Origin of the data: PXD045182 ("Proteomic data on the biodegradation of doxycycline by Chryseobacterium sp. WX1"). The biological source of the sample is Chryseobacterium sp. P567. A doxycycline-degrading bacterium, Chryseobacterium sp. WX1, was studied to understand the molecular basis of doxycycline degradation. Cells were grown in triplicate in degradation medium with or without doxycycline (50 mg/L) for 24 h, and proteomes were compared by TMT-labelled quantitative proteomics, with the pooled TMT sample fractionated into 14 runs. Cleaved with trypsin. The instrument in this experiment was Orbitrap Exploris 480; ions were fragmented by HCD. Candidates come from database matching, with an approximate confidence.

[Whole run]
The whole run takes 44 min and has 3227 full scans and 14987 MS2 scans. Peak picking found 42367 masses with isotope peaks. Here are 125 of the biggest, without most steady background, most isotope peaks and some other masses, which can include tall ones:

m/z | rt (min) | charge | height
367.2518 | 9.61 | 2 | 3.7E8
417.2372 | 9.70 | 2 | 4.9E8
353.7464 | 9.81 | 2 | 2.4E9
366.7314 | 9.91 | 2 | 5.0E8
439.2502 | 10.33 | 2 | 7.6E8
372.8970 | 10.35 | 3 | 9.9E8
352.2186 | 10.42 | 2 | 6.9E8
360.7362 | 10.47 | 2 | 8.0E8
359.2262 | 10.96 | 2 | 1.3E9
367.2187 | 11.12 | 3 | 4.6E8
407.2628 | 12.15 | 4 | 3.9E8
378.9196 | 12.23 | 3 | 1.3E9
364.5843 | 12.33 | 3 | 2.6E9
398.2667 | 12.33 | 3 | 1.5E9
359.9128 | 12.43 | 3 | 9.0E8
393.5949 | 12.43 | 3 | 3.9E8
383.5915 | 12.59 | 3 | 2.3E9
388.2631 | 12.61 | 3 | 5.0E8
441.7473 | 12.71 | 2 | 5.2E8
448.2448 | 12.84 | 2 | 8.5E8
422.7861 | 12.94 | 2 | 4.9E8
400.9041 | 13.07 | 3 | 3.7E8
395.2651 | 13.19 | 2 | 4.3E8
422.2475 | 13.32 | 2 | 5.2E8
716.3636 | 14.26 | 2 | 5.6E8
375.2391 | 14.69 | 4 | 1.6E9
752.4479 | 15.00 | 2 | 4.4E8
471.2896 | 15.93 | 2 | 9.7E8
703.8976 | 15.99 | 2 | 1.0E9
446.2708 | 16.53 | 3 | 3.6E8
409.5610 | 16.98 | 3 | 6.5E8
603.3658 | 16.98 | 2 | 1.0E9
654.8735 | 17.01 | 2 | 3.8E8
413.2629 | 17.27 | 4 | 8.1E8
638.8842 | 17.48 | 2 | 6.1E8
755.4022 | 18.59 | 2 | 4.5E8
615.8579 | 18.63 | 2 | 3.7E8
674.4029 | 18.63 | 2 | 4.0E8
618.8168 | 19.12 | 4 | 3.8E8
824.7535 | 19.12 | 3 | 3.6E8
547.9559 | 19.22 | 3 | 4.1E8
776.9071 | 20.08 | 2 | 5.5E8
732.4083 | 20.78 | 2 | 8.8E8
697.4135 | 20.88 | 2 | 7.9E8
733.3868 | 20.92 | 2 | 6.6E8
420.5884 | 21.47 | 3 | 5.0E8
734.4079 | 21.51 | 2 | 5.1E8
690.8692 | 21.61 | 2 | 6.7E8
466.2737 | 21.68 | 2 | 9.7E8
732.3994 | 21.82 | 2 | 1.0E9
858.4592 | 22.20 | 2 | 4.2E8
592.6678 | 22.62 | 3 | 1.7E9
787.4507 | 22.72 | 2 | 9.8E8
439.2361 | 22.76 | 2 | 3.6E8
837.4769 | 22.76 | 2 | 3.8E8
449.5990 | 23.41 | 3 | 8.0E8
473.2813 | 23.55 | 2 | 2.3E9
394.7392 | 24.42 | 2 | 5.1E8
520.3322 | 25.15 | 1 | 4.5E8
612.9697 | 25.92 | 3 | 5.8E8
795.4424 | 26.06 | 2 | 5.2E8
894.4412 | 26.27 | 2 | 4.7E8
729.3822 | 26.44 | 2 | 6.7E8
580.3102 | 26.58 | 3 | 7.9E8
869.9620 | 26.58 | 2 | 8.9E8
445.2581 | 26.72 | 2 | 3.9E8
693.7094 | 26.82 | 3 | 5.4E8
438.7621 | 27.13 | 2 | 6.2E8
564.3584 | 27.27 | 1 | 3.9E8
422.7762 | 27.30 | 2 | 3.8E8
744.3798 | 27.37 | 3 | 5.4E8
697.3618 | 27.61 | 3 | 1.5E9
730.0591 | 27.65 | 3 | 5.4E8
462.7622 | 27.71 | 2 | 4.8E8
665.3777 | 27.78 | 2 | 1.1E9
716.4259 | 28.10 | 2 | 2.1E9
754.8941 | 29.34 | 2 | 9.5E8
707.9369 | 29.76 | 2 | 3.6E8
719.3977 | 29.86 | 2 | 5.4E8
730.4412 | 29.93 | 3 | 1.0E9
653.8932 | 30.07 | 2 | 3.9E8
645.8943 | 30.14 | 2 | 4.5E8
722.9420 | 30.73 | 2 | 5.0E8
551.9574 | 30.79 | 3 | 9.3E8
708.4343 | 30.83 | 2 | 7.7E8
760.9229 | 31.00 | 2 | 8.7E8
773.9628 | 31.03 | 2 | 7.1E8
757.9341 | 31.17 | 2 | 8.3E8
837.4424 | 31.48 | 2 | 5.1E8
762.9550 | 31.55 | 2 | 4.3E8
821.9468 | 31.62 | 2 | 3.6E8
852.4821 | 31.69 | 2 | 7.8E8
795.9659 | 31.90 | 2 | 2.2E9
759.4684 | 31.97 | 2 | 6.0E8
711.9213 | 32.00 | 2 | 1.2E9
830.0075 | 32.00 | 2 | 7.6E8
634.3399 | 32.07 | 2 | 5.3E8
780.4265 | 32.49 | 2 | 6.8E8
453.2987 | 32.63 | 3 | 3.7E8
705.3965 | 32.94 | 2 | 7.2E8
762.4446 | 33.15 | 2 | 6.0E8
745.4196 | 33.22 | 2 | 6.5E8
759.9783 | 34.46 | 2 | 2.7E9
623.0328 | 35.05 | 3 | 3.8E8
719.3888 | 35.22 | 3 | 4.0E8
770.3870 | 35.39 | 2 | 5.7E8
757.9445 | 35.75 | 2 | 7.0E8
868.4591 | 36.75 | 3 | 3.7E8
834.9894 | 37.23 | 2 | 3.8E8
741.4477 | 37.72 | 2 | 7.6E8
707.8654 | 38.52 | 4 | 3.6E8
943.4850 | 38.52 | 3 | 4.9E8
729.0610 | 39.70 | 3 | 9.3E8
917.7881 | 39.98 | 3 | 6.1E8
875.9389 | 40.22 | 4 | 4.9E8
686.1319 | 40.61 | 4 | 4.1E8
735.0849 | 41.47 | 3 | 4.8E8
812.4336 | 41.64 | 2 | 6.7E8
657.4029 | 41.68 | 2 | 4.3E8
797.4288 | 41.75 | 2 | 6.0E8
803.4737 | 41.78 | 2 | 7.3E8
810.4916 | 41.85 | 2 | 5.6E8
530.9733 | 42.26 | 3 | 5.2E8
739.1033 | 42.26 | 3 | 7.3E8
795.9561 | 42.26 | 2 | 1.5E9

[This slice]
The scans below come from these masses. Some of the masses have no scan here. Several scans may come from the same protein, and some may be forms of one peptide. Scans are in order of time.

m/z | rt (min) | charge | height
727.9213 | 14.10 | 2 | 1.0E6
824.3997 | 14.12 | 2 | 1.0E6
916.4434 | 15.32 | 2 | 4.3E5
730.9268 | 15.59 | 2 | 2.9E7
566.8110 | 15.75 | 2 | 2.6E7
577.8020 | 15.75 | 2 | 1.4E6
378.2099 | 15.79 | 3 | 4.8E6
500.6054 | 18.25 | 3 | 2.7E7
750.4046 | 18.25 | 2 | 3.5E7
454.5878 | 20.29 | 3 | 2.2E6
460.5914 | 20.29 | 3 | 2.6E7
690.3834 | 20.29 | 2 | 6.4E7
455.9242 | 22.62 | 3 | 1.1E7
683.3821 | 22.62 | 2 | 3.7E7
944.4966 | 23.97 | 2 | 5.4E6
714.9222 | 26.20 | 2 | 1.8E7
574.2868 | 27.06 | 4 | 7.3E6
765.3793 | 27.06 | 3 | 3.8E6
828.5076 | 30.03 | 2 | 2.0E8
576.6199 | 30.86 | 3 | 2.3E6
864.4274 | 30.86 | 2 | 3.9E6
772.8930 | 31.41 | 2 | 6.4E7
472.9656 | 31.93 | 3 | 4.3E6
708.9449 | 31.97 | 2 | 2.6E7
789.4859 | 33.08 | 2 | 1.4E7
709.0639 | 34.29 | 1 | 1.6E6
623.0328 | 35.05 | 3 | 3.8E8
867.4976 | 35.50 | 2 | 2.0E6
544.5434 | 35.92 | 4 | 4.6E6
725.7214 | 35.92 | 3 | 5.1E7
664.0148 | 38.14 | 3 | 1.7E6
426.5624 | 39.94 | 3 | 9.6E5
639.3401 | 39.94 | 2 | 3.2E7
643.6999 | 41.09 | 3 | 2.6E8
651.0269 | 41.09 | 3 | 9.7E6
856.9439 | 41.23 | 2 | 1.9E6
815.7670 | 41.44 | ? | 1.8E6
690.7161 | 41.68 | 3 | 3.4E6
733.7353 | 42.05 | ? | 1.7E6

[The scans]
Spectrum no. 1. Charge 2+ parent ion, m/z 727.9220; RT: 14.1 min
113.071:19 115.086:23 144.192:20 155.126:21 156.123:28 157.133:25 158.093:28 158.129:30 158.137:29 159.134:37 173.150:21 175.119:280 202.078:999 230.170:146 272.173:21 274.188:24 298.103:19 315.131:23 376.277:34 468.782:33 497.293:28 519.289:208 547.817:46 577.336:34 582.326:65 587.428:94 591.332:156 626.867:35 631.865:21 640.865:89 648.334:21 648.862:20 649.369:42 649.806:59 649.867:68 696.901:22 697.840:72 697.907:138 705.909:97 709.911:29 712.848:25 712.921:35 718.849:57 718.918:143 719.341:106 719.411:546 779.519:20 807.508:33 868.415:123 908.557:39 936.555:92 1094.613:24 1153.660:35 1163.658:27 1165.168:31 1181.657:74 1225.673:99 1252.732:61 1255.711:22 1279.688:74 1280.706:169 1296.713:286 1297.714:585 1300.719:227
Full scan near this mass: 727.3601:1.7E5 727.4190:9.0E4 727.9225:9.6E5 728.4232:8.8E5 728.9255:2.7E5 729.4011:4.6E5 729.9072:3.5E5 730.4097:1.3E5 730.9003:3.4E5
Fragment matches:
y_1-NH3 158.093
y_1 175.119
whole tag 230.170
y_2 274.188
b_4++ 468.782
b_5++ 497.293
y_5 519.289
b_6++ 547.817
b_7-H2O++ 582.326
b_1 587.428
b_7++ 591.332
b_8-H2O++ 631.865
b_8++ 640.865
y_6 648.334
precursor-H2O++ 718.918
precursor-NH3++ 719.411
a_3 779.519
b_3 807.508
y_8 868.415
a_4 908.557
b_4 936.555
a_7 1153.660
b_7 1181.657
Sequences that fit:
- [+229.1629]-K[+229.1629]GYEGTSVR - firm

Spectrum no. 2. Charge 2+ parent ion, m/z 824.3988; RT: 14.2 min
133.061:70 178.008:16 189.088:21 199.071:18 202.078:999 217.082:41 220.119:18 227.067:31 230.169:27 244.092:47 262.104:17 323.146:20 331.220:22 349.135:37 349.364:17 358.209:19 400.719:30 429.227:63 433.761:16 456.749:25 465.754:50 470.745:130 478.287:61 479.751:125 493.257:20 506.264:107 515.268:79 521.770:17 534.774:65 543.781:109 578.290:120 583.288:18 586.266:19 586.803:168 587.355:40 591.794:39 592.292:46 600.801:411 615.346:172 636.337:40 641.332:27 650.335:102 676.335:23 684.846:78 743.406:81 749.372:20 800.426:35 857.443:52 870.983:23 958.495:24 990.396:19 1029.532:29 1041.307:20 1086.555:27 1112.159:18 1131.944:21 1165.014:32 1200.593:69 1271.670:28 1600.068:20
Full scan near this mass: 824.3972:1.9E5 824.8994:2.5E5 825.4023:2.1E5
Fragment matches:
y_1 133.061
internal SE-CO 189.088
internal SE-H2O 199.071
internal SE 217.082
whole tag 230.169
y_2-H2O 244.092
y_2 262.104
internal HQG 323.146
b_1 331.220
y_3 349.135
b_7-H2O++ 470.745
b_2 478.287
b_7++ 479.751
b_8-H2O++ 506.264
b_8++ 515.268
b_9-H2O++ 534.774
b_9++ 543.781
a_3 587.355
b_10-H2O++ 591.794
b_10-NH3++ 592.292
b_10++ 600.801
b_3 615.346
b_11-H2O++ 641.332
b_11++ 650.335
b_12-H2O++ 684.846
b_4 743.406
b_13-H2O++ 749.372
b_5 800.426
b_6 857.443
b_7 958.495
b_8 1029.532
b_9 1086.555
b_10 1200.593
Sequences that fit:
- [+229.1629]-TFHQGGTAGNVSEN - firm

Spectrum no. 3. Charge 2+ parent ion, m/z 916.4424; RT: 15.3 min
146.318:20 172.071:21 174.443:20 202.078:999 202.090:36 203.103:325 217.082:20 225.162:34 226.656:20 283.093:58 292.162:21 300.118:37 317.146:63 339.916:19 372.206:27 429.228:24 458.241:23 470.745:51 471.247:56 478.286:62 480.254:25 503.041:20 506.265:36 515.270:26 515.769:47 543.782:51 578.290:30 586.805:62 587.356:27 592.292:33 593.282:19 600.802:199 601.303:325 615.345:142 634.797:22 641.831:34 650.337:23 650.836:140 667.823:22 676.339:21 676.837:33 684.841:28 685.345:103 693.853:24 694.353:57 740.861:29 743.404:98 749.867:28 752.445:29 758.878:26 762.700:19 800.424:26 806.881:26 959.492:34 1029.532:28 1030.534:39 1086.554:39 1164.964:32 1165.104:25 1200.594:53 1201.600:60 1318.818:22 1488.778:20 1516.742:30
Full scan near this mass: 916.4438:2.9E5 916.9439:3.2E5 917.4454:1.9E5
Relative to scan 2, this peptide measures about 184.09 Da heavier. The peaks in common include that scan's b_5, b_8, b_8++, b_9, b_9++, b_10, b_10++ and b_11++. Moved by the same mass: scan 2's y_1 to 317.146 (y_3 here).
Fragment matches:
y_2 203.103
y_3-NH3 300.118
y_3 317.146
b_2 478.286
b_8-H2O++ 506.265
b_8++ 515.270
b_9++ 543.782
a_3 587.356
b_10-NH3++ 592.292
b_10++ 600.802
b_3 615.345
b_11++ 650.337
b_12-H2O++ 684.841
b_12-NH3++ 685.345
b_12++ 693.853
b_4 743.404
b_13-NH3++ 749.867
b_5 800.424
b_14-NH3++ 806.881
b_8 1029.532
b_9 1086.554
b_10 1200.594
b_10 iso1 1201.600
Sequences that fit:
- [+229.1629]-TFHQGGTAGNVSENPS - firm

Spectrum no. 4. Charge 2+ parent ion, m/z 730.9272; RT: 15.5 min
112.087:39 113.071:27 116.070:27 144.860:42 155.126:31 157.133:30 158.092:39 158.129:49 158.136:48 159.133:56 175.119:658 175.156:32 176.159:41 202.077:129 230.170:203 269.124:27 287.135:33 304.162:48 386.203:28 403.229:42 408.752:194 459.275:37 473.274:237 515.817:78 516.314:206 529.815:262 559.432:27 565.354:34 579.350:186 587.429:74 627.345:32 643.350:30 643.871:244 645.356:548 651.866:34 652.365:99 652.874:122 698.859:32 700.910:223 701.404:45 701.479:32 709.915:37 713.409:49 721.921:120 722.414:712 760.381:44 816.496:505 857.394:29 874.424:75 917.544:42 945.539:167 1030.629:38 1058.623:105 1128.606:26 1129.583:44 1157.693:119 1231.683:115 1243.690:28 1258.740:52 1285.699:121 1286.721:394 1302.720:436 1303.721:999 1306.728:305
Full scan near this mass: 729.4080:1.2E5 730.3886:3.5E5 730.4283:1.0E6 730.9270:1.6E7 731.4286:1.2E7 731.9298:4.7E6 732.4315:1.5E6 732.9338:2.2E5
Fragment matches:
immonium R-NH3 112.087
y_1-NH3 158.092
y_1 175.119
whole tag 230.170
y_2-NH3 287.135
y_2 304.162
y_3-NH3 386.203
y_3 403.229
b_4++ 473.274
y_4 516.314
b_5++ 529.815
a_1 559.432
b_6++ 579.350
b_1 587.429
y_5-H2O 627.345
b_7++ 643.871
y_5 645.356
precursor-H2O++ 721.921
precursor-NH3++ 722.414
y_6 760.381
b_3 816.496
y_7-NH3 857.394
y_7 874.424
a_4 917.544
b_4 945.539
a_5 1030.629
b_5 1058.623
b_6 1157.693
Sequences that fit:
- [+229.1629]-K[+229.1629]NDEIVER - firm

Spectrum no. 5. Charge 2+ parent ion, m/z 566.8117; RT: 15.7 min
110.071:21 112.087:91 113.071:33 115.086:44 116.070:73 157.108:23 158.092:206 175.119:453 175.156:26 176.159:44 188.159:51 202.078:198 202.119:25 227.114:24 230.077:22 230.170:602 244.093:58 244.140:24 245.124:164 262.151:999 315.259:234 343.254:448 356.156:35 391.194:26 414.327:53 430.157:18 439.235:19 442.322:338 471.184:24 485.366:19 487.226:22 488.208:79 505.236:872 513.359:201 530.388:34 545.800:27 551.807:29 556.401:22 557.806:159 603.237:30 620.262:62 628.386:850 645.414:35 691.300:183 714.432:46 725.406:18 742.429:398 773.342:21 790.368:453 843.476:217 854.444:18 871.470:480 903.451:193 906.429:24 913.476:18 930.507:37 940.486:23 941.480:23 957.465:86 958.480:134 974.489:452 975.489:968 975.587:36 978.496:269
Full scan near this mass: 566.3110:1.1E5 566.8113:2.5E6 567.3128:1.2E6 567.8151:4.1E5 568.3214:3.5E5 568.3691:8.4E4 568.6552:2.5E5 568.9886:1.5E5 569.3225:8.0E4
Fragment matches:
immonium R-NH3 112.087
y_1-H2O 157.108
y_1-NH3 158.092
y_1 175.119
internal DN 230.077
whole tag 230.170
internal NE 244.093
y_2-H2O 244.140
y_2-NH3 245.124
y_2 262.151
a_1 315.259
b_1 343.254
y_3 391.194
a_2 414.327
internal ADNE 430.157
b_2 442.322
a_3 485.366
y_4-H2O 487.226
y_4-NH3 488.208
y_4 505.236
b_3 513.359
precursor-H2O++ 557.806
y_5-NH3 603.237
y_5 620.262
b_4 628.386
y_6 691.300
a_5 714.432
b_5-NH3 725.406
b_5 742.429
y_7-NH3 773.342
y_7 790.368
a_6 843.476
b_6-NH3 854.444
b_6 871.470
b_7-H2O 940.486
b_7-NH3 941.480
Sequences that fit:
- [+229.1629]-LVADNESR - firm

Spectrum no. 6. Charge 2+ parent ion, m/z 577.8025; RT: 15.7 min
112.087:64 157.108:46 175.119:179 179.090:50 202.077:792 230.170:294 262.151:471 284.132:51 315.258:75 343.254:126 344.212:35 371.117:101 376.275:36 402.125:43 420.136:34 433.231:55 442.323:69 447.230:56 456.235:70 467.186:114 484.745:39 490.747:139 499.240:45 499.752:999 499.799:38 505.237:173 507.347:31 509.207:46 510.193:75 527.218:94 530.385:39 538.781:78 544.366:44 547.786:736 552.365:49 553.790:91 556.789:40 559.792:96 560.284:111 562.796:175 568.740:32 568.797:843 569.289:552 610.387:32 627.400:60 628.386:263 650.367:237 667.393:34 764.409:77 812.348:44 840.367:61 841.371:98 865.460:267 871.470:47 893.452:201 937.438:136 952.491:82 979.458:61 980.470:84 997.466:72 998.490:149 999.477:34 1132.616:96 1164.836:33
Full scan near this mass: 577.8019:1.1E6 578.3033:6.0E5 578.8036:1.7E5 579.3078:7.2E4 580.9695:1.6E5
Relative to scan 5, the neutral mass is about 21.98 Da heavier. Shared peaks include scan 5's b_1, b_2, y_1, y_2 and y_4. Shifted by that mass: that scan's b_4 to 650.367, b_5 to 764.409, b_6 to 893.452, y_7 to 812.348.
Fragment matches:
immonium R-NH3 112.087
y_1-H2O 157.108
y_1 175.119
whole tag 230.170
y_2 262.151
a_1 315.258
b_1 343.254
b_2 442.323
y_4 505.237
precursor-H2O++ 568.797
precursor-NH3++ 569.289
b_4 650.367
b_5 764.409
y_7 812.348
a_6 865.460
b_6 893.452
Sequences that fit:
- [+229.1629]-LVADNESR, carrying a sodium ion in place of a proton (+21.982 Da) at an undetermined site - good

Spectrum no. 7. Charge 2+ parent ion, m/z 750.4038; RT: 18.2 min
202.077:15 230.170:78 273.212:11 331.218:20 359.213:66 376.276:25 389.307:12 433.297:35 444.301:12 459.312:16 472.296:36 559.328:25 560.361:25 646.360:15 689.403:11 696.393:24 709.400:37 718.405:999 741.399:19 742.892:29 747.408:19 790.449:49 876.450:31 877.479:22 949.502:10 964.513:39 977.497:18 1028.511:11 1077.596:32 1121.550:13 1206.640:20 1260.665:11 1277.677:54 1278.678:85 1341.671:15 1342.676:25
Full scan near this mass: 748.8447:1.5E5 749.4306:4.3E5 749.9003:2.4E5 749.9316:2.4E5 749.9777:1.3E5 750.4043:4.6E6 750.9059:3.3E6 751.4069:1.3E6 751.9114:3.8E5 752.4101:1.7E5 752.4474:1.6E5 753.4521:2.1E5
Fragment matches:
whole tag 230.170
a_1 331.218
b_1 359.213
y_1 376.276
a_2 444.301
y_2-CH4SO 459.312
b_2 472.296
b_3 559.328
y_3-CH4SO 560.361
b_4 646.360
y_4-CH4SO 689.403
precursor-CH4SO++ 718.405
precursor-H2O++ 741.399
b_5 747.408
y_5-CH4SO 790.449
b_6 876.450
y_6-CH4SO 877.479
a_7 949.502
y_7-CH4SO 964.513
b_7 977.497
y_7 1028.511
y_8-CH4SO 1077.596
Sequences that fit:
- [+229.1629]-ELSSTETM[+15.9949]K[+229.1629] - firm

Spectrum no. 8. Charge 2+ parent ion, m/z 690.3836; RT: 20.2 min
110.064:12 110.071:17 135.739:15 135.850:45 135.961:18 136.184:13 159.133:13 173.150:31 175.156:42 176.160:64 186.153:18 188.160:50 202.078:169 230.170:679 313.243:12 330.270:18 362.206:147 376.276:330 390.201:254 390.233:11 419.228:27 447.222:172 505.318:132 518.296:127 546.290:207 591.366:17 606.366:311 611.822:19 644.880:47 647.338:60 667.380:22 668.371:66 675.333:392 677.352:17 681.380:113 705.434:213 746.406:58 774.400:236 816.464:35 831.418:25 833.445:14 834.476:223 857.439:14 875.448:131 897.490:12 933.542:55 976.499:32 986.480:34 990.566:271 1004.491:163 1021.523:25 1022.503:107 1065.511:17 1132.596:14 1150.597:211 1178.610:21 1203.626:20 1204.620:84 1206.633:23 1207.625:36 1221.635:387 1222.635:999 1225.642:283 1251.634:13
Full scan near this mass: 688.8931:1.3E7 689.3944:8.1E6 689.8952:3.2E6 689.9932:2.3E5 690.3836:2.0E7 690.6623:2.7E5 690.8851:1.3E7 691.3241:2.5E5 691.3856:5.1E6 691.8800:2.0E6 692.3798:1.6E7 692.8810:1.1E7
Fragment matches:
whole tag 230.170
a_1 362.206
y_1 376.276
b_1 390.201
a_2 419.228
b_2 447.222
y_2 505.318
a_3 518.296
b_3 546.290
y_3 606.366
a_4 647.338
b_4 675.333
precursor-H2O++ 681.380
y_4 705.434
a_5 746.406
b_5 774.400
y_5-H2O 816.464
y_5 834.476
b_6-H2O 857.439
b_6 875.448
y_6 933.542
a_7 976.499
b_7-H2O 986.480
y_7 990.566
b_7 1004.491
Sequences that fit:
- [+229.1629]-C[+57.0215]GVEVTEK[+229.1629] - firm

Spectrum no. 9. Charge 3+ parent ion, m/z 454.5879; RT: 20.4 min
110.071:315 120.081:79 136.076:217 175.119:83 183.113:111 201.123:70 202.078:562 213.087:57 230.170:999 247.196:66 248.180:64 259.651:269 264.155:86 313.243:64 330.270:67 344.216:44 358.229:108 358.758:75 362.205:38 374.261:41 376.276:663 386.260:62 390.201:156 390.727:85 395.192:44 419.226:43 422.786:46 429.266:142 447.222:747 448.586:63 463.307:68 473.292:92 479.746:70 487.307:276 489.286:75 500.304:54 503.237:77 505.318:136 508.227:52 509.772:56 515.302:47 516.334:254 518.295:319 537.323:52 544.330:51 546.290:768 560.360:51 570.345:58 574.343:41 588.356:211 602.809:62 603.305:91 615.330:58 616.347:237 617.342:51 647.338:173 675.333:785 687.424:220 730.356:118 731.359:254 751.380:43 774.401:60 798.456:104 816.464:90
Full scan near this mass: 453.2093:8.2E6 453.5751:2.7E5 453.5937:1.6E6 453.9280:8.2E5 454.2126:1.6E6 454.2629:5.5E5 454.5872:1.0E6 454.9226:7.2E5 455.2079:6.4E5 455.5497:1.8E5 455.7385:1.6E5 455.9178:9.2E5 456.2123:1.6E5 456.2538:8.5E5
Compared with scan 8, this peptide measures about 18.01 Da lighter. The peaks in common include scan 8's b_1, b_2, b_3, b_4, b_5, y_1 and y_2. Moved by the same mass: that scan's y_3 to 588.356, y_4 to 687.424, y_5 to 816.464.
Fragment matches:
internal VT[-18.0106] 183.113
internal T[-18.0106]E 213.087
whole tag 230.170
y_4++ 344.216
a_1 362.205
y_1 376.276
b_1 390.201
a_2 419.226
b_2 447.222
precursor-H2O+++ 448.586
y_2-H2O 487.307
y_2 505.318
a_3 518.295
b_3 546.290
y_3-H2O 570.345
y_3 588.356
a_4 647.338
b_4 675.333
y_4 687.424
b_5 774.401
y_5-H2O 798.456
y_5 816.464
Sequences that fit:
- [+229.1629]-C[+57.0215]GVEVT[-18.0106]EK[+229.1629] - good

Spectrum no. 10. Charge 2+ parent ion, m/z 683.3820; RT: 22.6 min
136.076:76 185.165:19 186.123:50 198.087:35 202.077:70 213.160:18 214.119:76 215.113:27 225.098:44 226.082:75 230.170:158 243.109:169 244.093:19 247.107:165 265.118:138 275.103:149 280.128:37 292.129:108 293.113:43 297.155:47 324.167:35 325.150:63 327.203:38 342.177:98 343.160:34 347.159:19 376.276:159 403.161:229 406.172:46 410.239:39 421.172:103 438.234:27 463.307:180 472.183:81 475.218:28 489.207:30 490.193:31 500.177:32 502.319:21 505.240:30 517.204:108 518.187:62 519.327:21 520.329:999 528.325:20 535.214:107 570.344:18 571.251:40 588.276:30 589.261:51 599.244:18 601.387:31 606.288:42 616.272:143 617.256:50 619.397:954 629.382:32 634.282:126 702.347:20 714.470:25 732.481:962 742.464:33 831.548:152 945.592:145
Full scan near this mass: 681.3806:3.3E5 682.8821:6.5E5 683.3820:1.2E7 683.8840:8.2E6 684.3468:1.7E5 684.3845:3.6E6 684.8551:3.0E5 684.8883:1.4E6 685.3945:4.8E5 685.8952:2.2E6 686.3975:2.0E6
Fragment matches:
immonium Y 136.076
internal VI-CO 185.165
internal NV-CO 186.123
internal VI 213.160
internal NV 214.119
internal QN-CO 215.113
whole tag 230.170
internal QN 243.109
a_2 265.118
b_2-H2O 275.103
internal YQ 292.129
b_2 293.113
internal NVI 327.203
internal QNV 342.177
y_1 376.276
b_3-H2O 403.161
internal YQN 406.172
b_3 421.172
y_2 463.307
y_3-H2O 502.319
internal YQNV 505.240
b_4-H2O 517.204
b_4-NH3 518.187
y_3 520.329
y_8-H2O++ 528.325
b_4 535.214
y_4-H2O 601.387
a_5 606.288
b_5-H2O 616.272
b_5-NH3 617.256
y_4 619.397
b_5 634.282
y_5-H2O 714.470
y_5 732.481
y_6 831.548
y_7 945.592
Sequences that fit:
- EYQNVIVGSK[+229.1629] - firm

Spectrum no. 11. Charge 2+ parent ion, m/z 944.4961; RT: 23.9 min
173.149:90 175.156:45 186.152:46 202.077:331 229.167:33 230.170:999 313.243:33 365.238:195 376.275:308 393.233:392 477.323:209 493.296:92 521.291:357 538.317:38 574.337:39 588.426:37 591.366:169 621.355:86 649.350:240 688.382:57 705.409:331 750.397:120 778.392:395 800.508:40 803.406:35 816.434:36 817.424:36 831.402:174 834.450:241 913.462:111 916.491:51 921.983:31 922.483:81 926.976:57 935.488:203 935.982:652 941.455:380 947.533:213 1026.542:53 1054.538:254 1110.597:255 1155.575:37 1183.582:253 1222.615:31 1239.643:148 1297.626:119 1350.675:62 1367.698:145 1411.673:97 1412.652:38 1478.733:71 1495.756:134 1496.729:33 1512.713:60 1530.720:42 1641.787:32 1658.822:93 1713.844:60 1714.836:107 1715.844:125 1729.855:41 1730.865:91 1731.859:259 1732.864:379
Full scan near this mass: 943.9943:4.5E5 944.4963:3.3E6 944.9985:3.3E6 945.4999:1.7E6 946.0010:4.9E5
Fragment matches:
whole tag 230.170
a_1 365.238
y_1 376.275
b_1 393.233
y_2 477.323
a_2 493.296
b_2 521.291
y_3-NH3 574.337
y_3 591.366
a_3 621.355
b_3 649.350
y_4-NH3 688.382
y_4 705.409
a_4 750.397
b_4 778.392
y_5-H2O 816.434
y_5-NH3 817.424
y_5 834.450
a_5 913.462
precursor-H2O++ 935.488
precursor-NH3++ 935.982
b_5 941.455
y_6 947.533
a_6 1026.542
b_6 1054.538
y_7 1110.597
b_7 1183.582
y_8-NH3 1222.615
y_8 1239.643
b_8 1297.626
y_9-NH3 1350.675
y_9 1367.698
b_9 1411.673
y_10-NH3 1478.733
y_10 1495.756
b_10 1512.713
Sequences that fit:
- [+229.1629]-YQQEYLENNTK[+229.1629] - firm

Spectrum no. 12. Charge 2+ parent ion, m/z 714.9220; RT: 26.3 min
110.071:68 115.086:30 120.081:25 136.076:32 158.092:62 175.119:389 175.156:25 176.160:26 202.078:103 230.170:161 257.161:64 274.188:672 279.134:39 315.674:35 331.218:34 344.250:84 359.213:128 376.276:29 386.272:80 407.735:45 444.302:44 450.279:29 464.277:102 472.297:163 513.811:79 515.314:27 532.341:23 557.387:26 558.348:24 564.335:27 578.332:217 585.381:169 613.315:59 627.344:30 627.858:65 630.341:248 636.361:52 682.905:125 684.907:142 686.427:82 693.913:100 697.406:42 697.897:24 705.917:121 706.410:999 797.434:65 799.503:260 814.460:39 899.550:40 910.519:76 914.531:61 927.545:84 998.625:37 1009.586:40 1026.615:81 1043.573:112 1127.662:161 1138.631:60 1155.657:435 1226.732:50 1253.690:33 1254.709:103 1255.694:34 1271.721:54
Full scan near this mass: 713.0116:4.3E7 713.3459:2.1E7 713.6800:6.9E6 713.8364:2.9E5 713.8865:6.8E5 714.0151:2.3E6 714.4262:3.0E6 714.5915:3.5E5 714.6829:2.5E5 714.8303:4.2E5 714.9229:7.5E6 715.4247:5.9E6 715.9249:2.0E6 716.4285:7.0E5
Fragment matches:
y_1-NH3 158.092
y_1 175.119
whole tag 230.170
y_2-NH3 257.161
y_2 274.188
b_1 386.272
b_5++ 407.735
b_6++ 464.277
b_7++ 513.811
b_2 515.314
b_8++ 578.332
b_3-NH3 613.315
b_3 630.341
y_6 686.427
precursor-H2O++ 705.917
precursor-NH3++ 706.410
b_5-NH3 797.434
y_7 799.503
b_5 814.460
a_6 899.550
b_6-NH3 910.519
y_8 914.531
b_6 927.545
a_7 998.625
b_7-NH3 1009.586
b_7 1026.615
y_9 1043.573
a_8 1127.662
b_8-NH3 1138.631
b_8 1155.657
Sequences that fit:
- [+229.1629]-REDLALVEVR - firm

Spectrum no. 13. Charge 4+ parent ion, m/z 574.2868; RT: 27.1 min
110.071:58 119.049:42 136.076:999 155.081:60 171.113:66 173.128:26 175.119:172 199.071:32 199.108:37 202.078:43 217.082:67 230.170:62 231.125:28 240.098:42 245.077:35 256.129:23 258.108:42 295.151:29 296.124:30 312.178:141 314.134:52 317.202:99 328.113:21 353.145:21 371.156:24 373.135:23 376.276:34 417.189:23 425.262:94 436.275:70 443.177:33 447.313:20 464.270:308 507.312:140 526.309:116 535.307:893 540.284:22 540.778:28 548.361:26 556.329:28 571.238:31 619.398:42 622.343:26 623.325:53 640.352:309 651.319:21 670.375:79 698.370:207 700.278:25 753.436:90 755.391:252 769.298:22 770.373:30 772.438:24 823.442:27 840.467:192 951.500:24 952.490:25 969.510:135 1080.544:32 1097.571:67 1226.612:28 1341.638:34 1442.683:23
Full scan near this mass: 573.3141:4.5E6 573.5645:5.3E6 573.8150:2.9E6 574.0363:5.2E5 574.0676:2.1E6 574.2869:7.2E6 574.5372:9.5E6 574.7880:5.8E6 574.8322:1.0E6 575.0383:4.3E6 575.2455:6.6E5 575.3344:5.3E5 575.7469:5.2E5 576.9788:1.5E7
Fragment matches:
immonium H 110.071
immonium Y 136.076
internal GP 155.081
internal PT-CO 171.113
y_1 175.119
internal TD-H2O 199.071
internal PT 199.108
internal TD 217.082
whole tag 230.170
internal EQ-H2O 240.098
internal DE 245.077
internal GPT 256.129
internal EQ 258.108
y_2-NH3 295.151
internal PTD-H2O 296.124
y_2 312.178
internal PTD 314.134
b_1 317.202
internal GPTD 371.156
internal DEQ 373.135
y_3 425.262
a_2 436.275
internal PTDE 443.177
b_2 464.270
a_3 507.312
y_4 526.309
b_3 535.307
y_9-H2O++ 540.284
y_9-NH3++ 540.778
internal PTDEQ 571.238
y_5-H2O 622.343
y_5-NH3 623.325
y_5 640.352
a_4 670.375
b_4 698.370
internal PTDEQE 700.278
y_6 753.436
b_5 755.391
y_13++ 770.373
y_7-NH3 823.442
y_7 840.467
y_8-H2O 951.500
y_8-NH3 952.490
y_8 969.510
y_9-NH3 1080.544
y_9 1097.571
y_10 1226.612
y_11 1341.638
y_12 1442.683
Sequences that fit:
- [+229.1629]-SFAYGPTDEQESINTLHR - firm

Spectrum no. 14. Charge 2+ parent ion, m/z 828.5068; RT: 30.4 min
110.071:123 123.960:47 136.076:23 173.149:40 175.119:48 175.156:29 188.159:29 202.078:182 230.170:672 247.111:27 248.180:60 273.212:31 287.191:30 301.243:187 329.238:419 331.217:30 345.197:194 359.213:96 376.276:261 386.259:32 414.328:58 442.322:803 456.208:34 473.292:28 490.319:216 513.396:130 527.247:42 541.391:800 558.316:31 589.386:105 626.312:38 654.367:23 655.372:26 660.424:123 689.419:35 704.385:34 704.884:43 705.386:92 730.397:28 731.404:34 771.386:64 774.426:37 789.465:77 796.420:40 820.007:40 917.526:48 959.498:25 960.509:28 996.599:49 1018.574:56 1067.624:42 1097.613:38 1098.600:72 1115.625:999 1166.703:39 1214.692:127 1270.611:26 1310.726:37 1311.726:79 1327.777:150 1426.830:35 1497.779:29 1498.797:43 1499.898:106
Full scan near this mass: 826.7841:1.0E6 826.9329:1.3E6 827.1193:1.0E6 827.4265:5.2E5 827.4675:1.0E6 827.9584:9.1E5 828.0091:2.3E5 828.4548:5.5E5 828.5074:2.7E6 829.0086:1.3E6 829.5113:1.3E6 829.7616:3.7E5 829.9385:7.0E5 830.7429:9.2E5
Fragment matches:
whole tag 230.170
a_1 301.243
b_1 329.238
y_1 376.276
a_2 414.328
b_2 442.322
internal PTQE 456.208
y_2-NH3 473.292
y_2 490.319
a_3 513.396
internal PTQEA 527.247
b_3 541.391
y_8++ 558.316
y_3 589.386
internal PTQEAV 626.312
y_4 660.424
y_5 789.465
y_6 917.526
b_7 996.599
y_7 1018.574
b_8 1067.624
y_8-H2O 1097.613
y_8-NH3 1098.600
y_8 1115.625
b_9 1166.703
y_9 1214.692
y_10 1327.777
Sequences that fit:
- [+229.1629]-VLVPTQEAVNK[+229.1629] - firm

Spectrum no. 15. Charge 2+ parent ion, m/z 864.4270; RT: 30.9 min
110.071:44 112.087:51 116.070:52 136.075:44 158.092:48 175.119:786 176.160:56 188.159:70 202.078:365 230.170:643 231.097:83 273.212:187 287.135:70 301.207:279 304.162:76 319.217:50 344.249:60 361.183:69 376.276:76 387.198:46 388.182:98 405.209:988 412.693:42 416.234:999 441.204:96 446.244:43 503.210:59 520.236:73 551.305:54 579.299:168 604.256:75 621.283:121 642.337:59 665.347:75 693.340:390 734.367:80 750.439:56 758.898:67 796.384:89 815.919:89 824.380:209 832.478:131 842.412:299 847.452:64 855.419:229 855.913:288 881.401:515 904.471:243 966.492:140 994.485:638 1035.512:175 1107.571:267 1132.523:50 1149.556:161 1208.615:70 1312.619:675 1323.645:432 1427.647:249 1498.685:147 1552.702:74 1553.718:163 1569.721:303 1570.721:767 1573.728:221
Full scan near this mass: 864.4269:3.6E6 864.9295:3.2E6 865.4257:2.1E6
Fragment matches:
immonium R-NH3 112.087
immonium Y 136.075
y_1-NH3 158.092
y_1 175.119
whole tag 230.170
internal TE 231.097
a_1 273.212
y_2-NH3 287.135
b_1 301.207
y_2 304.162
y_3-H2O 387.198
y_3-NH3 388.182
y_3 405.209
b_2 416.234
y_4-NH3 503.210
y_4 520.236
a_3 551.305
b_3 579.299
y_5-NH3 604.256
y_5 621.283
a_4 665.347
b_4 693.340
y_6 734.367
a_5 796.384
b_5 824.380
y_7 847.452
precursor-H2O++ 855.419
precursor-NH3++ 855.913
b_6 881.401
y_8 904.471
a_7 966.492
b_7 994.485
y_9 1035.512
b_8 1107.571
y_10-NH3 1132.523
y_10 1149.556
b_9 1208.615
y_11 1312.619
b_10 1323.645
y_12 1427.647
Sequences that fit:
- [+229.1629]-AN[+0.9840]YNMGLITDTER - firm

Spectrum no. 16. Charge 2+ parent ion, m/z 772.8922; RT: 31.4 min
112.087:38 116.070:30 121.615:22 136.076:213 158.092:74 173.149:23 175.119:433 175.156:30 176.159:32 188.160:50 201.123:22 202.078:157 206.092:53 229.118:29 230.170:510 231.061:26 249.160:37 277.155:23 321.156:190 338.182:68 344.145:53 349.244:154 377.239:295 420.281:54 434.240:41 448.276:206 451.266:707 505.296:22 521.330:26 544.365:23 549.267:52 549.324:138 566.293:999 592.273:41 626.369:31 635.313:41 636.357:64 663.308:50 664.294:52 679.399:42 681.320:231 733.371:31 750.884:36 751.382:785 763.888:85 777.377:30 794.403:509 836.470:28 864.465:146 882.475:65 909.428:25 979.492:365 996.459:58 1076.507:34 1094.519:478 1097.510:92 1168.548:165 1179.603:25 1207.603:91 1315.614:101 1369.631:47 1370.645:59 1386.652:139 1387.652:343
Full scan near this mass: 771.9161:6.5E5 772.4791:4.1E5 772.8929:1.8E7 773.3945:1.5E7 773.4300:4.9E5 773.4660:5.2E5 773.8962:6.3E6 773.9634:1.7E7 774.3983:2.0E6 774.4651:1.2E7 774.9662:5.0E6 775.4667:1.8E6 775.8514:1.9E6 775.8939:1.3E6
Fragment matches:
immonium R-NH3 112.087
immonium Y 136.076
y_1-NH3 158.092
y_1 175.119
internal DL-CO 201.123
internal DL 229.118
whole tag 230.170
internal N[+0.9840]D 231.061
internal LY-CO 249.160
internal LY 277.155
y_2-NH3 321.156
y_2 338.182
internal DLN[+0.9840] 344.145
a_1 349.244
b_1 377.239
a_2 420.281
y_3-NH3 434.240
b_2 448.276
y_3 451.266
a_3 521.330
b_3 549.324
y_4 566.293
b_4 636.357
y_5-H2O 663.308
y_5-NH3 664.294
y_5 681.320
b_5-H2O 733.371
b_5 751.382
precursor-H2O++ 763.888
y_6-NH3 777.377
y_6 794.403
a_6 836.470
b_6 864.465
y_7 909.428
b_7 979.492
y_8 996.459
b_8-H2O 1076.507
b_8 1094.519
y_9 1097.510
y_10 1168.548
a_9 1179.603
b_9 1207.603
Sequences that fit:
- [+229.1629]-FATSDLN[+0.9840]DLYR - firm

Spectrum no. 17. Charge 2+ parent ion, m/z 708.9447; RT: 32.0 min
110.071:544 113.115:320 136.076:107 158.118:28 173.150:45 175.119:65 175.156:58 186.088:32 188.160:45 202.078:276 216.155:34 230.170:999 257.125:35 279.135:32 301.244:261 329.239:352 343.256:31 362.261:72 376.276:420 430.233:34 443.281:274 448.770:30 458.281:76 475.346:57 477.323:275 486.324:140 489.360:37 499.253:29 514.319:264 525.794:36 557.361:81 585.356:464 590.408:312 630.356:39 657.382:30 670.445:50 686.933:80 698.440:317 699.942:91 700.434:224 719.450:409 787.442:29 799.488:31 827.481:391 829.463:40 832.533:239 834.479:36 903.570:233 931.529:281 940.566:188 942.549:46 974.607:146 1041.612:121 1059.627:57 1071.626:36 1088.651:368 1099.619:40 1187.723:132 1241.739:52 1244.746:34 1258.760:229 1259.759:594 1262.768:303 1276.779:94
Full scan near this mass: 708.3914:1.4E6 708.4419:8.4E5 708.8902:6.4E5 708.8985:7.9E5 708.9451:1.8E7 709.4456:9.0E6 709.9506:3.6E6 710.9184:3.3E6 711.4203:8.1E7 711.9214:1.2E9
Fragment matches:
internal NA 186.088
whole tag 230.170
internal NAA 257.125
a_1 301.244
b_1 329.239
y_1 376.276
b_2 443.281
y_2 477.323
a_3 486.324
b_3 514.319
a_4 557.361
b_4 585.356
y_3 590.408
a_5 670.445
b_5 698.440
precursor-H2O++ 699.942
precursor-NH3++ 700.434
y_4 719.450
a_6 799.488
b_6 827.481
y_5 832.533
y_6 903.570
b_7 940.566
y_7 974.607
b_8 1041.612
y_8-NH3 1071.626
y_8 1088.651
Sequences that fit:
- [+229.1629]-VNAAIELTK[+229.1629] - firm

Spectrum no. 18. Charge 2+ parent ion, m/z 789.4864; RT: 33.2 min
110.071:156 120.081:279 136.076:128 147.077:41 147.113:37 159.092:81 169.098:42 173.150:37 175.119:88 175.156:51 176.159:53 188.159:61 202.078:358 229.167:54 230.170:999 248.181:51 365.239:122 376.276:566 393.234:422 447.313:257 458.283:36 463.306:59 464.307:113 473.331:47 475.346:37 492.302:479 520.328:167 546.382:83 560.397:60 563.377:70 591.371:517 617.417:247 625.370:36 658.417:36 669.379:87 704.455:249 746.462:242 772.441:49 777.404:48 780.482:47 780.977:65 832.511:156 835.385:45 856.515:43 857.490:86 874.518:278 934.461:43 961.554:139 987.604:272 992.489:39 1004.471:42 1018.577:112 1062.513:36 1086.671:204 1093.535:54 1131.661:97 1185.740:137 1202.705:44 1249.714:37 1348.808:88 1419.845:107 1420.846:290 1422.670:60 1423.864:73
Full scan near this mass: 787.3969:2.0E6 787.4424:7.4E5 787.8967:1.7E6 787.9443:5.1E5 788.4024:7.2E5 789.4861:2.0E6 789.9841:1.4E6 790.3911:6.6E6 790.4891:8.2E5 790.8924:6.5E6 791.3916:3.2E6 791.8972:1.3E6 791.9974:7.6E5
Fragment matches:
immonium Y 136.076
whole tag 230.170
a_1 365.239
y_1 376.276
b_1 393.234
y_2 447.313
a_2 464.307
b_2 492.302
y_3 560.397
a_3 563.377
b_3 591.371
y_4 617.417
b_4 704.455
y_5 746.462
precursor-H2O++ 780.482
precursor-NH3++ 780.977
b_5 832.511
y_6-NH3 857.490
y_6 874.518
b_6 961.554
y_7 987.604
b_7 1018.577
y_8 1086.671
b_8 1131.661
y_9 1185.740
b_9 1202.705
Sequences that fit:
- [+229.1629]-YVVIQQ[+0.9840]GIAK[+229.1629] - firm

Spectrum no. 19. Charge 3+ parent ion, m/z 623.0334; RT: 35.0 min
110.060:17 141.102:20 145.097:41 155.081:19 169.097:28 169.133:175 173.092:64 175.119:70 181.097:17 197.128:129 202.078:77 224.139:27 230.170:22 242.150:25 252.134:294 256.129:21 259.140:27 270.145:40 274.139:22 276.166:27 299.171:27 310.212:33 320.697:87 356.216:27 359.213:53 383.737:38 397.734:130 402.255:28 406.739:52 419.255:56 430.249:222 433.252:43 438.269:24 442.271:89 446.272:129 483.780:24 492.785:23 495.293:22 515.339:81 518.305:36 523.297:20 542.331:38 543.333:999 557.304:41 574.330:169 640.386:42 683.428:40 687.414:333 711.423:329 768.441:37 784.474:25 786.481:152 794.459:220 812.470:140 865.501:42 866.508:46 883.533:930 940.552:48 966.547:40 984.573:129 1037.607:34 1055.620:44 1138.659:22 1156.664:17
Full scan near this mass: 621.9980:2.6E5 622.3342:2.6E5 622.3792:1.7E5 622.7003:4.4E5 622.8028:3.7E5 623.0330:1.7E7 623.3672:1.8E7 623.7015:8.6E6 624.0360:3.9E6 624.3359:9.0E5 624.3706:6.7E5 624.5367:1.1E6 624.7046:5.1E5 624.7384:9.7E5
Fragment matches:
internal PA-CO 141.102
internal AT-CO 145.097
internal AT-H2O 155.081
internal PA 169.097
internal PV-CO 169.133
internal AT 173.092
y_1 175.119
internal PV 197.128
whole tag 230.170
internal LQ 242.150
internal PAT-H2O 252.134
internal TAT-H2O 256.129
y_2-NH3 259.140
internal PAT 270.145
internal TAT 274.139
y_2 276.166
internal LQG 299.171
internal PVL 310.212
b_1 359.213
a_2 402.255
b_2 430.249
internal PVLQ 438.269
y_8++ 442.271
y_4 446.272
internal PVLQG 495.293
a_3 515.339
b_3 543.333
y_5-NH3 557.304
y_5 574.330
b_4 640.386
a_5 683.428
y_6 687.414
b_5 711.423
a_6 784.474
y_7 786.481
b_6-H2O 794.459
b_6 812.470
b_7-H2O 865.501
y_8-NH3 866.508
y_8 883.533
b_8-H2O 966.547
y_10-H2O 1037.607
y_10 1055.620
y_11-H2O 1138.659
y_11 1156.664
Sequences that fit:
- [+229.1629]-EALPATATPVLQGITR - firm

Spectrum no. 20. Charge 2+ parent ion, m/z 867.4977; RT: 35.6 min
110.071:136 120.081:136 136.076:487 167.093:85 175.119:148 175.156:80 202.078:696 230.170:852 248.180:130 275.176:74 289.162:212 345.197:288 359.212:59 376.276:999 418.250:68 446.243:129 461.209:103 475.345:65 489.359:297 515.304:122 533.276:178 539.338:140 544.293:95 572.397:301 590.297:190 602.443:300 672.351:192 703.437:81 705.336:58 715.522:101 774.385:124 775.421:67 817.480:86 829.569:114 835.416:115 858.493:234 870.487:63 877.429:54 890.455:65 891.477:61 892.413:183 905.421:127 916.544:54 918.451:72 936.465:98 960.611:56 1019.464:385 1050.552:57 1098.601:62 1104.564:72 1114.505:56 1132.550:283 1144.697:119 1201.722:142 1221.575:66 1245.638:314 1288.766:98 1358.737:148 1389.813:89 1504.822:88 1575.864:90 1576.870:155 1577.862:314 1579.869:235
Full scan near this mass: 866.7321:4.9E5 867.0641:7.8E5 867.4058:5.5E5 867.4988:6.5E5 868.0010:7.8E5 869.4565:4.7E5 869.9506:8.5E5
Fragment matches:
whole tag 230.170
b_1 345.197
y_1 376.276
a_2 418.250
b_2 446.243
y_2 489.359
b_3 533.276
b_4 590.297
y_3 602.443
y_4 715.522
b_6 774.385
y_5 829.569
precursor-H2O++ 858.493
a_7 877.429
b_7 905.421
y_6 960.611
b_8 1019.464
b_9 1132.550
y_8 1144.697
y_9 1201.722
b_10 1245.638
Sequences that fit:
- [+229.1629]-DTSGPSMNILIK[+229.1629] - firm

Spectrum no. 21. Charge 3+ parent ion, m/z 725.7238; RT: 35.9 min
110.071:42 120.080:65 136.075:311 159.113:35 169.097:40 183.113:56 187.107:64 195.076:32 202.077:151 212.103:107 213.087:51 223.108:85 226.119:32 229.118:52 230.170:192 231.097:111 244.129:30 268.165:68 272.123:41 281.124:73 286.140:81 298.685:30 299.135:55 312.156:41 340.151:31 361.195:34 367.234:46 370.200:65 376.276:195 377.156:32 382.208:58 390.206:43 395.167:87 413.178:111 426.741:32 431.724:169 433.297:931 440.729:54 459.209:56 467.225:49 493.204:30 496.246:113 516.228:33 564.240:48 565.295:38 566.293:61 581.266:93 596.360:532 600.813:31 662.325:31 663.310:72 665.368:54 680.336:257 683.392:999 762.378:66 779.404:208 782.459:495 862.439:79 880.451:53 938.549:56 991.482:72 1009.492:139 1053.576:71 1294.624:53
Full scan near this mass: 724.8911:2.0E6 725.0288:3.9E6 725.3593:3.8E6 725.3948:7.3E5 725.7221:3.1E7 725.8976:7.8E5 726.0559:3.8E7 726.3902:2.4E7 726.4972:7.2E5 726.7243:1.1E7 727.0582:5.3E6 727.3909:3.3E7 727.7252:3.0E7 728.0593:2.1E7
Fragment matches:
immonium Y 136.075
internal VS-CO 159.113
internal PA 169.097
internal VS 187.107
b_2-NH3 195.076
b_2 212.103
internal TE-H2O 213.087
internal ID 229.118
whole tag 230.170
internal TE 231.097
internal PAV 268.165
internal DGV 272.123
b_3-H2O 281.124
internal IDG 286.140
y_3++ 298.685
b_3 299.135
internal PAVV 367.234
y_1 376.276
internal NPAV 382.208
b_4-H2O 395.167
b_4 413.178
y_2 433.297
internal TEID 459.209
internal PSNPA 467.225
b_5-NH3 493.204
b_6-NH3 564.240
internal PSNPAV 566.293
b_6 581.266
y_3 596.360
b_7-H2O 662.325
b_7-NH3 663.310
b_7 680.336
y_4 683.392
b_8-NH3 762.378
b_8 779.404
y_5 782.459
b_9-H2O 862.439
b_9 880.451
y_7 938.549
b_10-H2O 991.482
b_10 1009.492
y_8 1053.576
b_13 1294.624
Sequences that fit:
- NPSNPAVVTEIDGVVSYGK[+229.1629] - firm

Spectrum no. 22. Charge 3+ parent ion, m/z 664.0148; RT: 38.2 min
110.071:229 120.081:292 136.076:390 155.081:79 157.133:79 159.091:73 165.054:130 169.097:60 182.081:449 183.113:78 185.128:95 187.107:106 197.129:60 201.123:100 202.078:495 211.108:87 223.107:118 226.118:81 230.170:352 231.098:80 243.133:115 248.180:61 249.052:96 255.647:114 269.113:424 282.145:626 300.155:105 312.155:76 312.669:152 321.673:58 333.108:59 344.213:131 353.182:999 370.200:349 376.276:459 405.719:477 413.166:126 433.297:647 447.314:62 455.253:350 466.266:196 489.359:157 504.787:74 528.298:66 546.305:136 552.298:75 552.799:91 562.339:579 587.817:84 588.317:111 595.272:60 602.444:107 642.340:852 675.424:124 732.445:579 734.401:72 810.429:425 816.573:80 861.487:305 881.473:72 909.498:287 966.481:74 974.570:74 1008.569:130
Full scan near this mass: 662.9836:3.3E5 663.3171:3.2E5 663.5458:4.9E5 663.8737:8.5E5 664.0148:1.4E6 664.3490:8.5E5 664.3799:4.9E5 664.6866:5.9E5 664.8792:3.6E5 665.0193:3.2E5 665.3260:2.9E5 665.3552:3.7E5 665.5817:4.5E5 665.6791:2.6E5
Fragment matches:
immonium Y 136.076
y_1 182.081
whole tag 230.170
y_2 269.113
b_1 344.213
b_3 528.298
b_4 642.340
b_6 810.429
b_7 909.498
b_8 1008.569
Sequences that fit:
- [+229.1629]-NPSNPAVVTEIDGVVSY - firm

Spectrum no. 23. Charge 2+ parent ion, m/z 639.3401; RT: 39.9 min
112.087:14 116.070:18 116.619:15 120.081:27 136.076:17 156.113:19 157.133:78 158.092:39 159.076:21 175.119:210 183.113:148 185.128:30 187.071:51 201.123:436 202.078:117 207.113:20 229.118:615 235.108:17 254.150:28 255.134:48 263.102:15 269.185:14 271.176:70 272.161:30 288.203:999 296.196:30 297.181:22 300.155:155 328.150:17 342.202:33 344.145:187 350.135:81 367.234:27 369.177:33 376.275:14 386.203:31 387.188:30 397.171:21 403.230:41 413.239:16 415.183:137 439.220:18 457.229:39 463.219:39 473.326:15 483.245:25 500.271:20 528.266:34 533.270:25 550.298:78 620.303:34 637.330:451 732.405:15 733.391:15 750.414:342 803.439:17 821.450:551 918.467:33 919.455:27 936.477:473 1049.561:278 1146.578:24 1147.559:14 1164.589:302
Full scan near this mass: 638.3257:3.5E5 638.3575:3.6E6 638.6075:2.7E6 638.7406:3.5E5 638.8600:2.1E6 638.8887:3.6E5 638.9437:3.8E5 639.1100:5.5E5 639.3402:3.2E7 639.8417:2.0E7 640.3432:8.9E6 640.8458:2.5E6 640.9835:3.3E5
Fragment matches:
immonium R-NH3 112.087
immonium F 120.081
internal AL-CO 157.133
y_1-NH3 158.092
internal DA-CO 159.076
y_1 175.119
internal AL 185.128
internal DA 187.071
a_2 201.123
internal SF-CO 207.113
b_2 229.118
internal SF 235.108
internal ALS-H2O 254.150
internal FD 263.102
y_2-NH3 271.176
internal ALS 272.161
y_2 288.203
internal LDA 300.155
b_3 342.202
internal DLD 344.145
internal SFD 350.135
y_3-NH3 386.203
internal DALS 387.188
y_3 403.230
internal LDAL 413.239
internal DLDA 415.183
b_4-H2O 439.220
b_4 457.229
internal LSFD 463.219
a_5 500.271
b_5 528.266
y_4-NH3 533.270
y_4 550.298
y_5-NH3 620.303
y_5 637.330
y_6-H2O 732.405
y_6-NH3 733.391
y_6 750.414
y_7-H2O 803.439
y_7 821.450
y_8-H2O 918.467
y_8-NH3 919.455
y_8 936.477
y_9 1049.561
y_10-H2O 1146.578
y_10-NH3 1147.559
y_10 1164.589
Sequences that fit:
- IDLDALSFDLR - firm

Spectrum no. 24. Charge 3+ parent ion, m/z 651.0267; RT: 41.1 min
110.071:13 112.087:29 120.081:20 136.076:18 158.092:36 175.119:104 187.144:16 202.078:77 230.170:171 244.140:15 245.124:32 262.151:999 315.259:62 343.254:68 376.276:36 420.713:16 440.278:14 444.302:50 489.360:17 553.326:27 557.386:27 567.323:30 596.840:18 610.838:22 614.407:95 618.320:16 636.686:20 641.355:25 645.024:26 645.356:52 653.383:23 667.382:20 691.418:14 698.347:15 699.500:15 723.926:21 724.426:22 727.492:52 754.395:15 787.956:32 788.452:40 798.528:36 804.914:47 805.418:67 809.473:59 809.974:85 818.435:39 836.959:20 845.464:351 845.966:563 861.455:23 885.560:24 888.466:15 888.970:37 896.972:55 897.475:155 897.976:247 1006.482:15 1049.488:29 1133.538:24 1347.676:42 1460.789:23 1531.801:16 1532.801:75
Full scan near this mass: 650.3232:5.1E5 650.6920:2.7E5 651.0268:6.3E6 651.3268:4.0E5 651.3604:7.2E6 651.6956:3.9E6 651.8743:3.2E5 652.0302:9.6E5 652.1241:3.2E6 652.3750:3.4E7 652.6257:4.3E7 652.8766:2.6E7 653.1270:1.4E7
Fragment matches:
immonium R-NH3 112.087
y_1-NH3 158.092
y_1 175.119
whole tag 230.170
y_2-H2O 244.140
y_2-NH3 245.124
y_2 262.151
a_1 315.259
b_1 343.254
b_2 444.302
b_3 557.386
b_4 614.407
y_5 618.320
precursor-H2O+++ 645.024
precursor-NH3+++ 645.356
a_5 699.500
b_5 727.492
y_14++ 754.395
b_6 798.528
y_15++ 804.914
y_15++ iso1 805.418
y_7 818.435
b_7 885.560
y_9-NH3 1049.488
Sequences that fit:
- [+229.1629]-ITIGLASPESILQDSR and a sodium ion in place of a proton (+21.982 Da), position not fixed by the fragments - good

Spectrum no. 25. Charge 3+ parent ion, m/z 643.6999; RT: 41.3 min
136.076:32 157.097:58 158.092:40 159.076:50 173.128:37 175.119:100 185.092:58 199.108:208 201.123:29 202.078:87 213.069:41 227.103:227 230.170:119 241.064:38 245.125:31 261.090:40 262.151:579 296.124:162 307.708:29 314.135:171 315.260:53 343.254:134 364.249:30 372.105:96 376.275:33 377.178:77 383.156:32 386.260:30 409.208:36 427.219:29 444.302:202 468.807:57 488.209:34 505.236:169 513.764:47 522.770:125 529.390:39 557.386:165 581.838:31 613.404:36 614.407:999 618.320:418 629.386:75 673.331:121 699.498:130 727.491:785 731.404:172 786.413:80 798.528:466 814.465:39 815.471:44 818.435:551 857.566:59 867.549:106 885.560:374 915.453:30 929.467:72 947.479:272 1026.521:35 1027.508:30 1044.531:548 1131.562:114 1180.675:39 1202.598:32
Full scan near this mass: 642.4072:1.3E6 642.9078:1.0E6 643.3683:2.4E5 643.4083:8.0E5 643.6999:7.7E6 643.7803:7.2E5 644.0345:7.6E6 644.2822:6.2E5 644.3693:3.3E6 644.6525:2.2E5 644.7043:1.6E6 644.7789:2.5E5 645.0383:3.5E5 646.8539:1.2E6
Against scan 24, this peptide measures about 21.98 Da lighter. The peaks in common include that scan's b_4, b_5, b_6, b_7, y_1, y_2, y_5 and y_7.
Fragment matches:
internal SP-CO 157.097
y_1-NH3 158.092
internal AS 159.076
internal SI-CO 173.128
y_1 175.119
internal SP 185.092
internal PE-CO 199.108
internal SI 201.123
internal PE 227.103
whole tag 230.170
y_2-NH3 245.125
y_2 262.151
internal SPE-H2O 296.124
internal SPE 314.135
a_1 315.260
b_1 343.254
y_3 377.178
internal PESI 427.219
b_2 444.302
y_4-NH3 488.209
y_4 505.236
y_9-H2O++ 513.764
y_9++ 522.770
a_3 529.390
b_3 557.386
b_4 614.407
y_5 618.320
a_5 699.498
b_5 727.491
y_6 731.404
b_6 798.528
y_7 818.435
a_7 857.566
b_7-H2O 867.549
b_7 885.560
y_8-H2O 929.467
y_8 947.479
y_9-H2O 1026.521
y_9-NH3 1027.508
y_9 1044.531
y_10 1131.562
b_10-H2O 1180.675
y_11 1202.598
Sequences that fit:
- [+229.1629]-ITIGLASPESILQDSR - firm

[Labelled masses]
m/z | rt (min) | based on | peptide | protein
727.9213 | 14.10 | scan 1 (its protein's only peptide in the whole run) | [+229.1629]-K[+229.1629]GYEGTSVR | TetR/AcrR family transcriptional regulator (A0A411DP61) (rests on one peptide)
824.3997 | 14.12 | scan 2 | [+229.1629]-TFHQGGTAGNVSEN | rpoC
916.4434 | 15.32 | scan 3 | [+229.1629]-TFHQGGTAGNVSENPS | rpoC
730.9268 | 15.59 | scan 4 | [+229.1629]-K[+229.1629]NDEIVER | rpoC
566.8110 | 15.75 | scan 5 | [+229.1629]-LVADNESR | rpoC
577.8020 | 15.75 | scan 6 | [+229.1629]-LVADNESR with a sodium ion in place of a proton (+21.982 Da) (unlocalised) | rpoC
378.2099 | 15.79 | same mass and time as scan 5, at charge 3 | [+229.1629]-LVADNESR | rpoC
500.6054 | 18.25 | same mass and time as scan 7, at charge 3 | [+229.1629]-ELSSTETM[+15.9949]K[+229.1629] | rpoC
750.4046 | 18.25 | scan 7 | [+229.1629]-ELSSTETM[+15.9949]K[+229.1629] | rpoC
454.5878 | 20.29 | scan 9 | [+229.1629]-C[+57.0215]GVEVT[-18.0106]EK[+229.1629] | rpoC
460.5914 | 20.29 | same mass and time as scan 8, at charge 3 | [+229.1629]-C[+57.0215]GVEVTEK[+229.1629] | rpoC
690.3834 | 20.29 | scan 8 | [+229.1629]-C[+57.0215]GVEVTEK[+229.1629] | rpoC
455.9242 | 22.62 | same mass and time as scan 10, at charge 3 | EYQNVIVGSK[+229.1629] | rpoC
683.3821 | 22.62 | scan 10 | EYQNVIVGSK[+229.1629] | rpoC
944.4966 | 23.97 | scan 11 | [+229.1629]-YQQEYLENNTK[+229.1629] | Aldo/keto reductase (A0A411DM72)
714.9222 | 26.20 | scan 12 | [+229.1629]-REDLALVEVR | rpoC
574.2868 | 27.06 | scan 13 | [+229.1629]-SFAYGPTDEQESINTLHR | Aldo/keto reductase (A0A411DM72)
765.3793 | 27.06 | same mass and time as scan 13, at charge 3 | [+229.1629]-SFAYGPTDEQESINTLHR | Aldo/keto reductase (A0A411DM72)
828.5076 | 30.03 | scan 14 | [+229.1629]-VLVPTQEAVNK[+229.1629] | aceA
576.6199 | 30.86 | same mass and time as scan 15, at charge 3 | [+229.1629]-AN[+0.9840]YNMGLITDTER | rpoC
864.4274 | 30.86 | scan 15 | [+229.1629]-AN[+0.9840]YNMGLITDTER | rpoC
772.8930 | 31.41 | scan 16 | [+229.1629]-FATSDLN[+0.9840]DLYR | rpoC
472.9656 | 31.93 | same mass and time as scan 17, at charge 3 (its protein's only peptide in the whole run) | [+229.1629]-VNAAIELTK[+229.1629] | Nucleosidase (A0AAD0YZW8) (rests on one peptide)
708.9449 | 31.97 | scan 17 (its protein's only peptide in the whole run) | [+229.1629]-VNAAIELTK[+229.1629] | Nucleosidase (A0AAD0YZW8) (rests on one peptide)
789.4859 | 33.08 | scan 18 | [+229.1629]-YVVIQQ[+0.9840]GIAK[+229.1629] | rpoC
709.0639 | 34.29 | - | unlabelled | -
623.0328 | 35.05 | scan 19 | [+229.1629]-EALPATATPVLQGITR | rpoC
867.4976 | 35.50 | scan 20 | [+229.1629]-DTSGPSMNILIK[+229.1629] | hppA
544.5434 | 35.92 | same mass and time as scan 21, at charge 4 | NPSNPAVVTEIDGVVSYGK[+229.1629] | rpoC
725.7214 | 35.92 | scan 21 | NPSNPAVVTEIDGVVSYGK[+229.1629] | rpoC
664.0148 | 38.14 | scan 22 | [+229.1629]-NPSNPAVVTEIDGVVSY | rpoC
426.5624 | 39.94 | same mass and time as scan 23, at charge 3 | IDLDALSFDLR | rpoC
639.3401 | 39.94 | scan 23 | IDLDALSFDLR | rpoC
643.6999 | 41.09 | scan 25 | [+229.1629]-ITIGLASPESILQDSR | rpoC
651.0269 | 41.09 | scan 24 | [+229.1629]-ITIGLASPESILQDSR + a sodium ion in place of a proton (+21.982 Da) (site open) | rpoC
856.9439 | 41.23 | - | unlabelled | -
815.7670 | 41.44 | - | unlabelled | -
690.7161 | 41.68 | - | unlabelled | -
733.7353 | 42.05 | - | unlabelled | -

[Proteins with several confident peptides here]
- Scans 2, 3, 4, 5, 6, 7, 8, 9, 10, 12, 15, 16, 18, 19, 21, 22, 23, 24 and 25: 16 peptides of DNA-directed RNA polymerase subunit beta' (rpoC, A0A411DI51, Chryseobacterium indologenes). These scans cover residues 13-28, 81-88, 137-146, 202-212, 274-284, 530-538, 678-690, 834-841, 941-956, 995-1002, 1149-1167, 1326-1351 and 1405-1414 of its 1421 residues.
- Scans 11 and 13: 2 peptides of Aldo/keto reductase (EU348_09665, A0A411DM72, Chryseobacterium indologenes). These scans cover residues 24-41 and 237-247 of its 333 residues.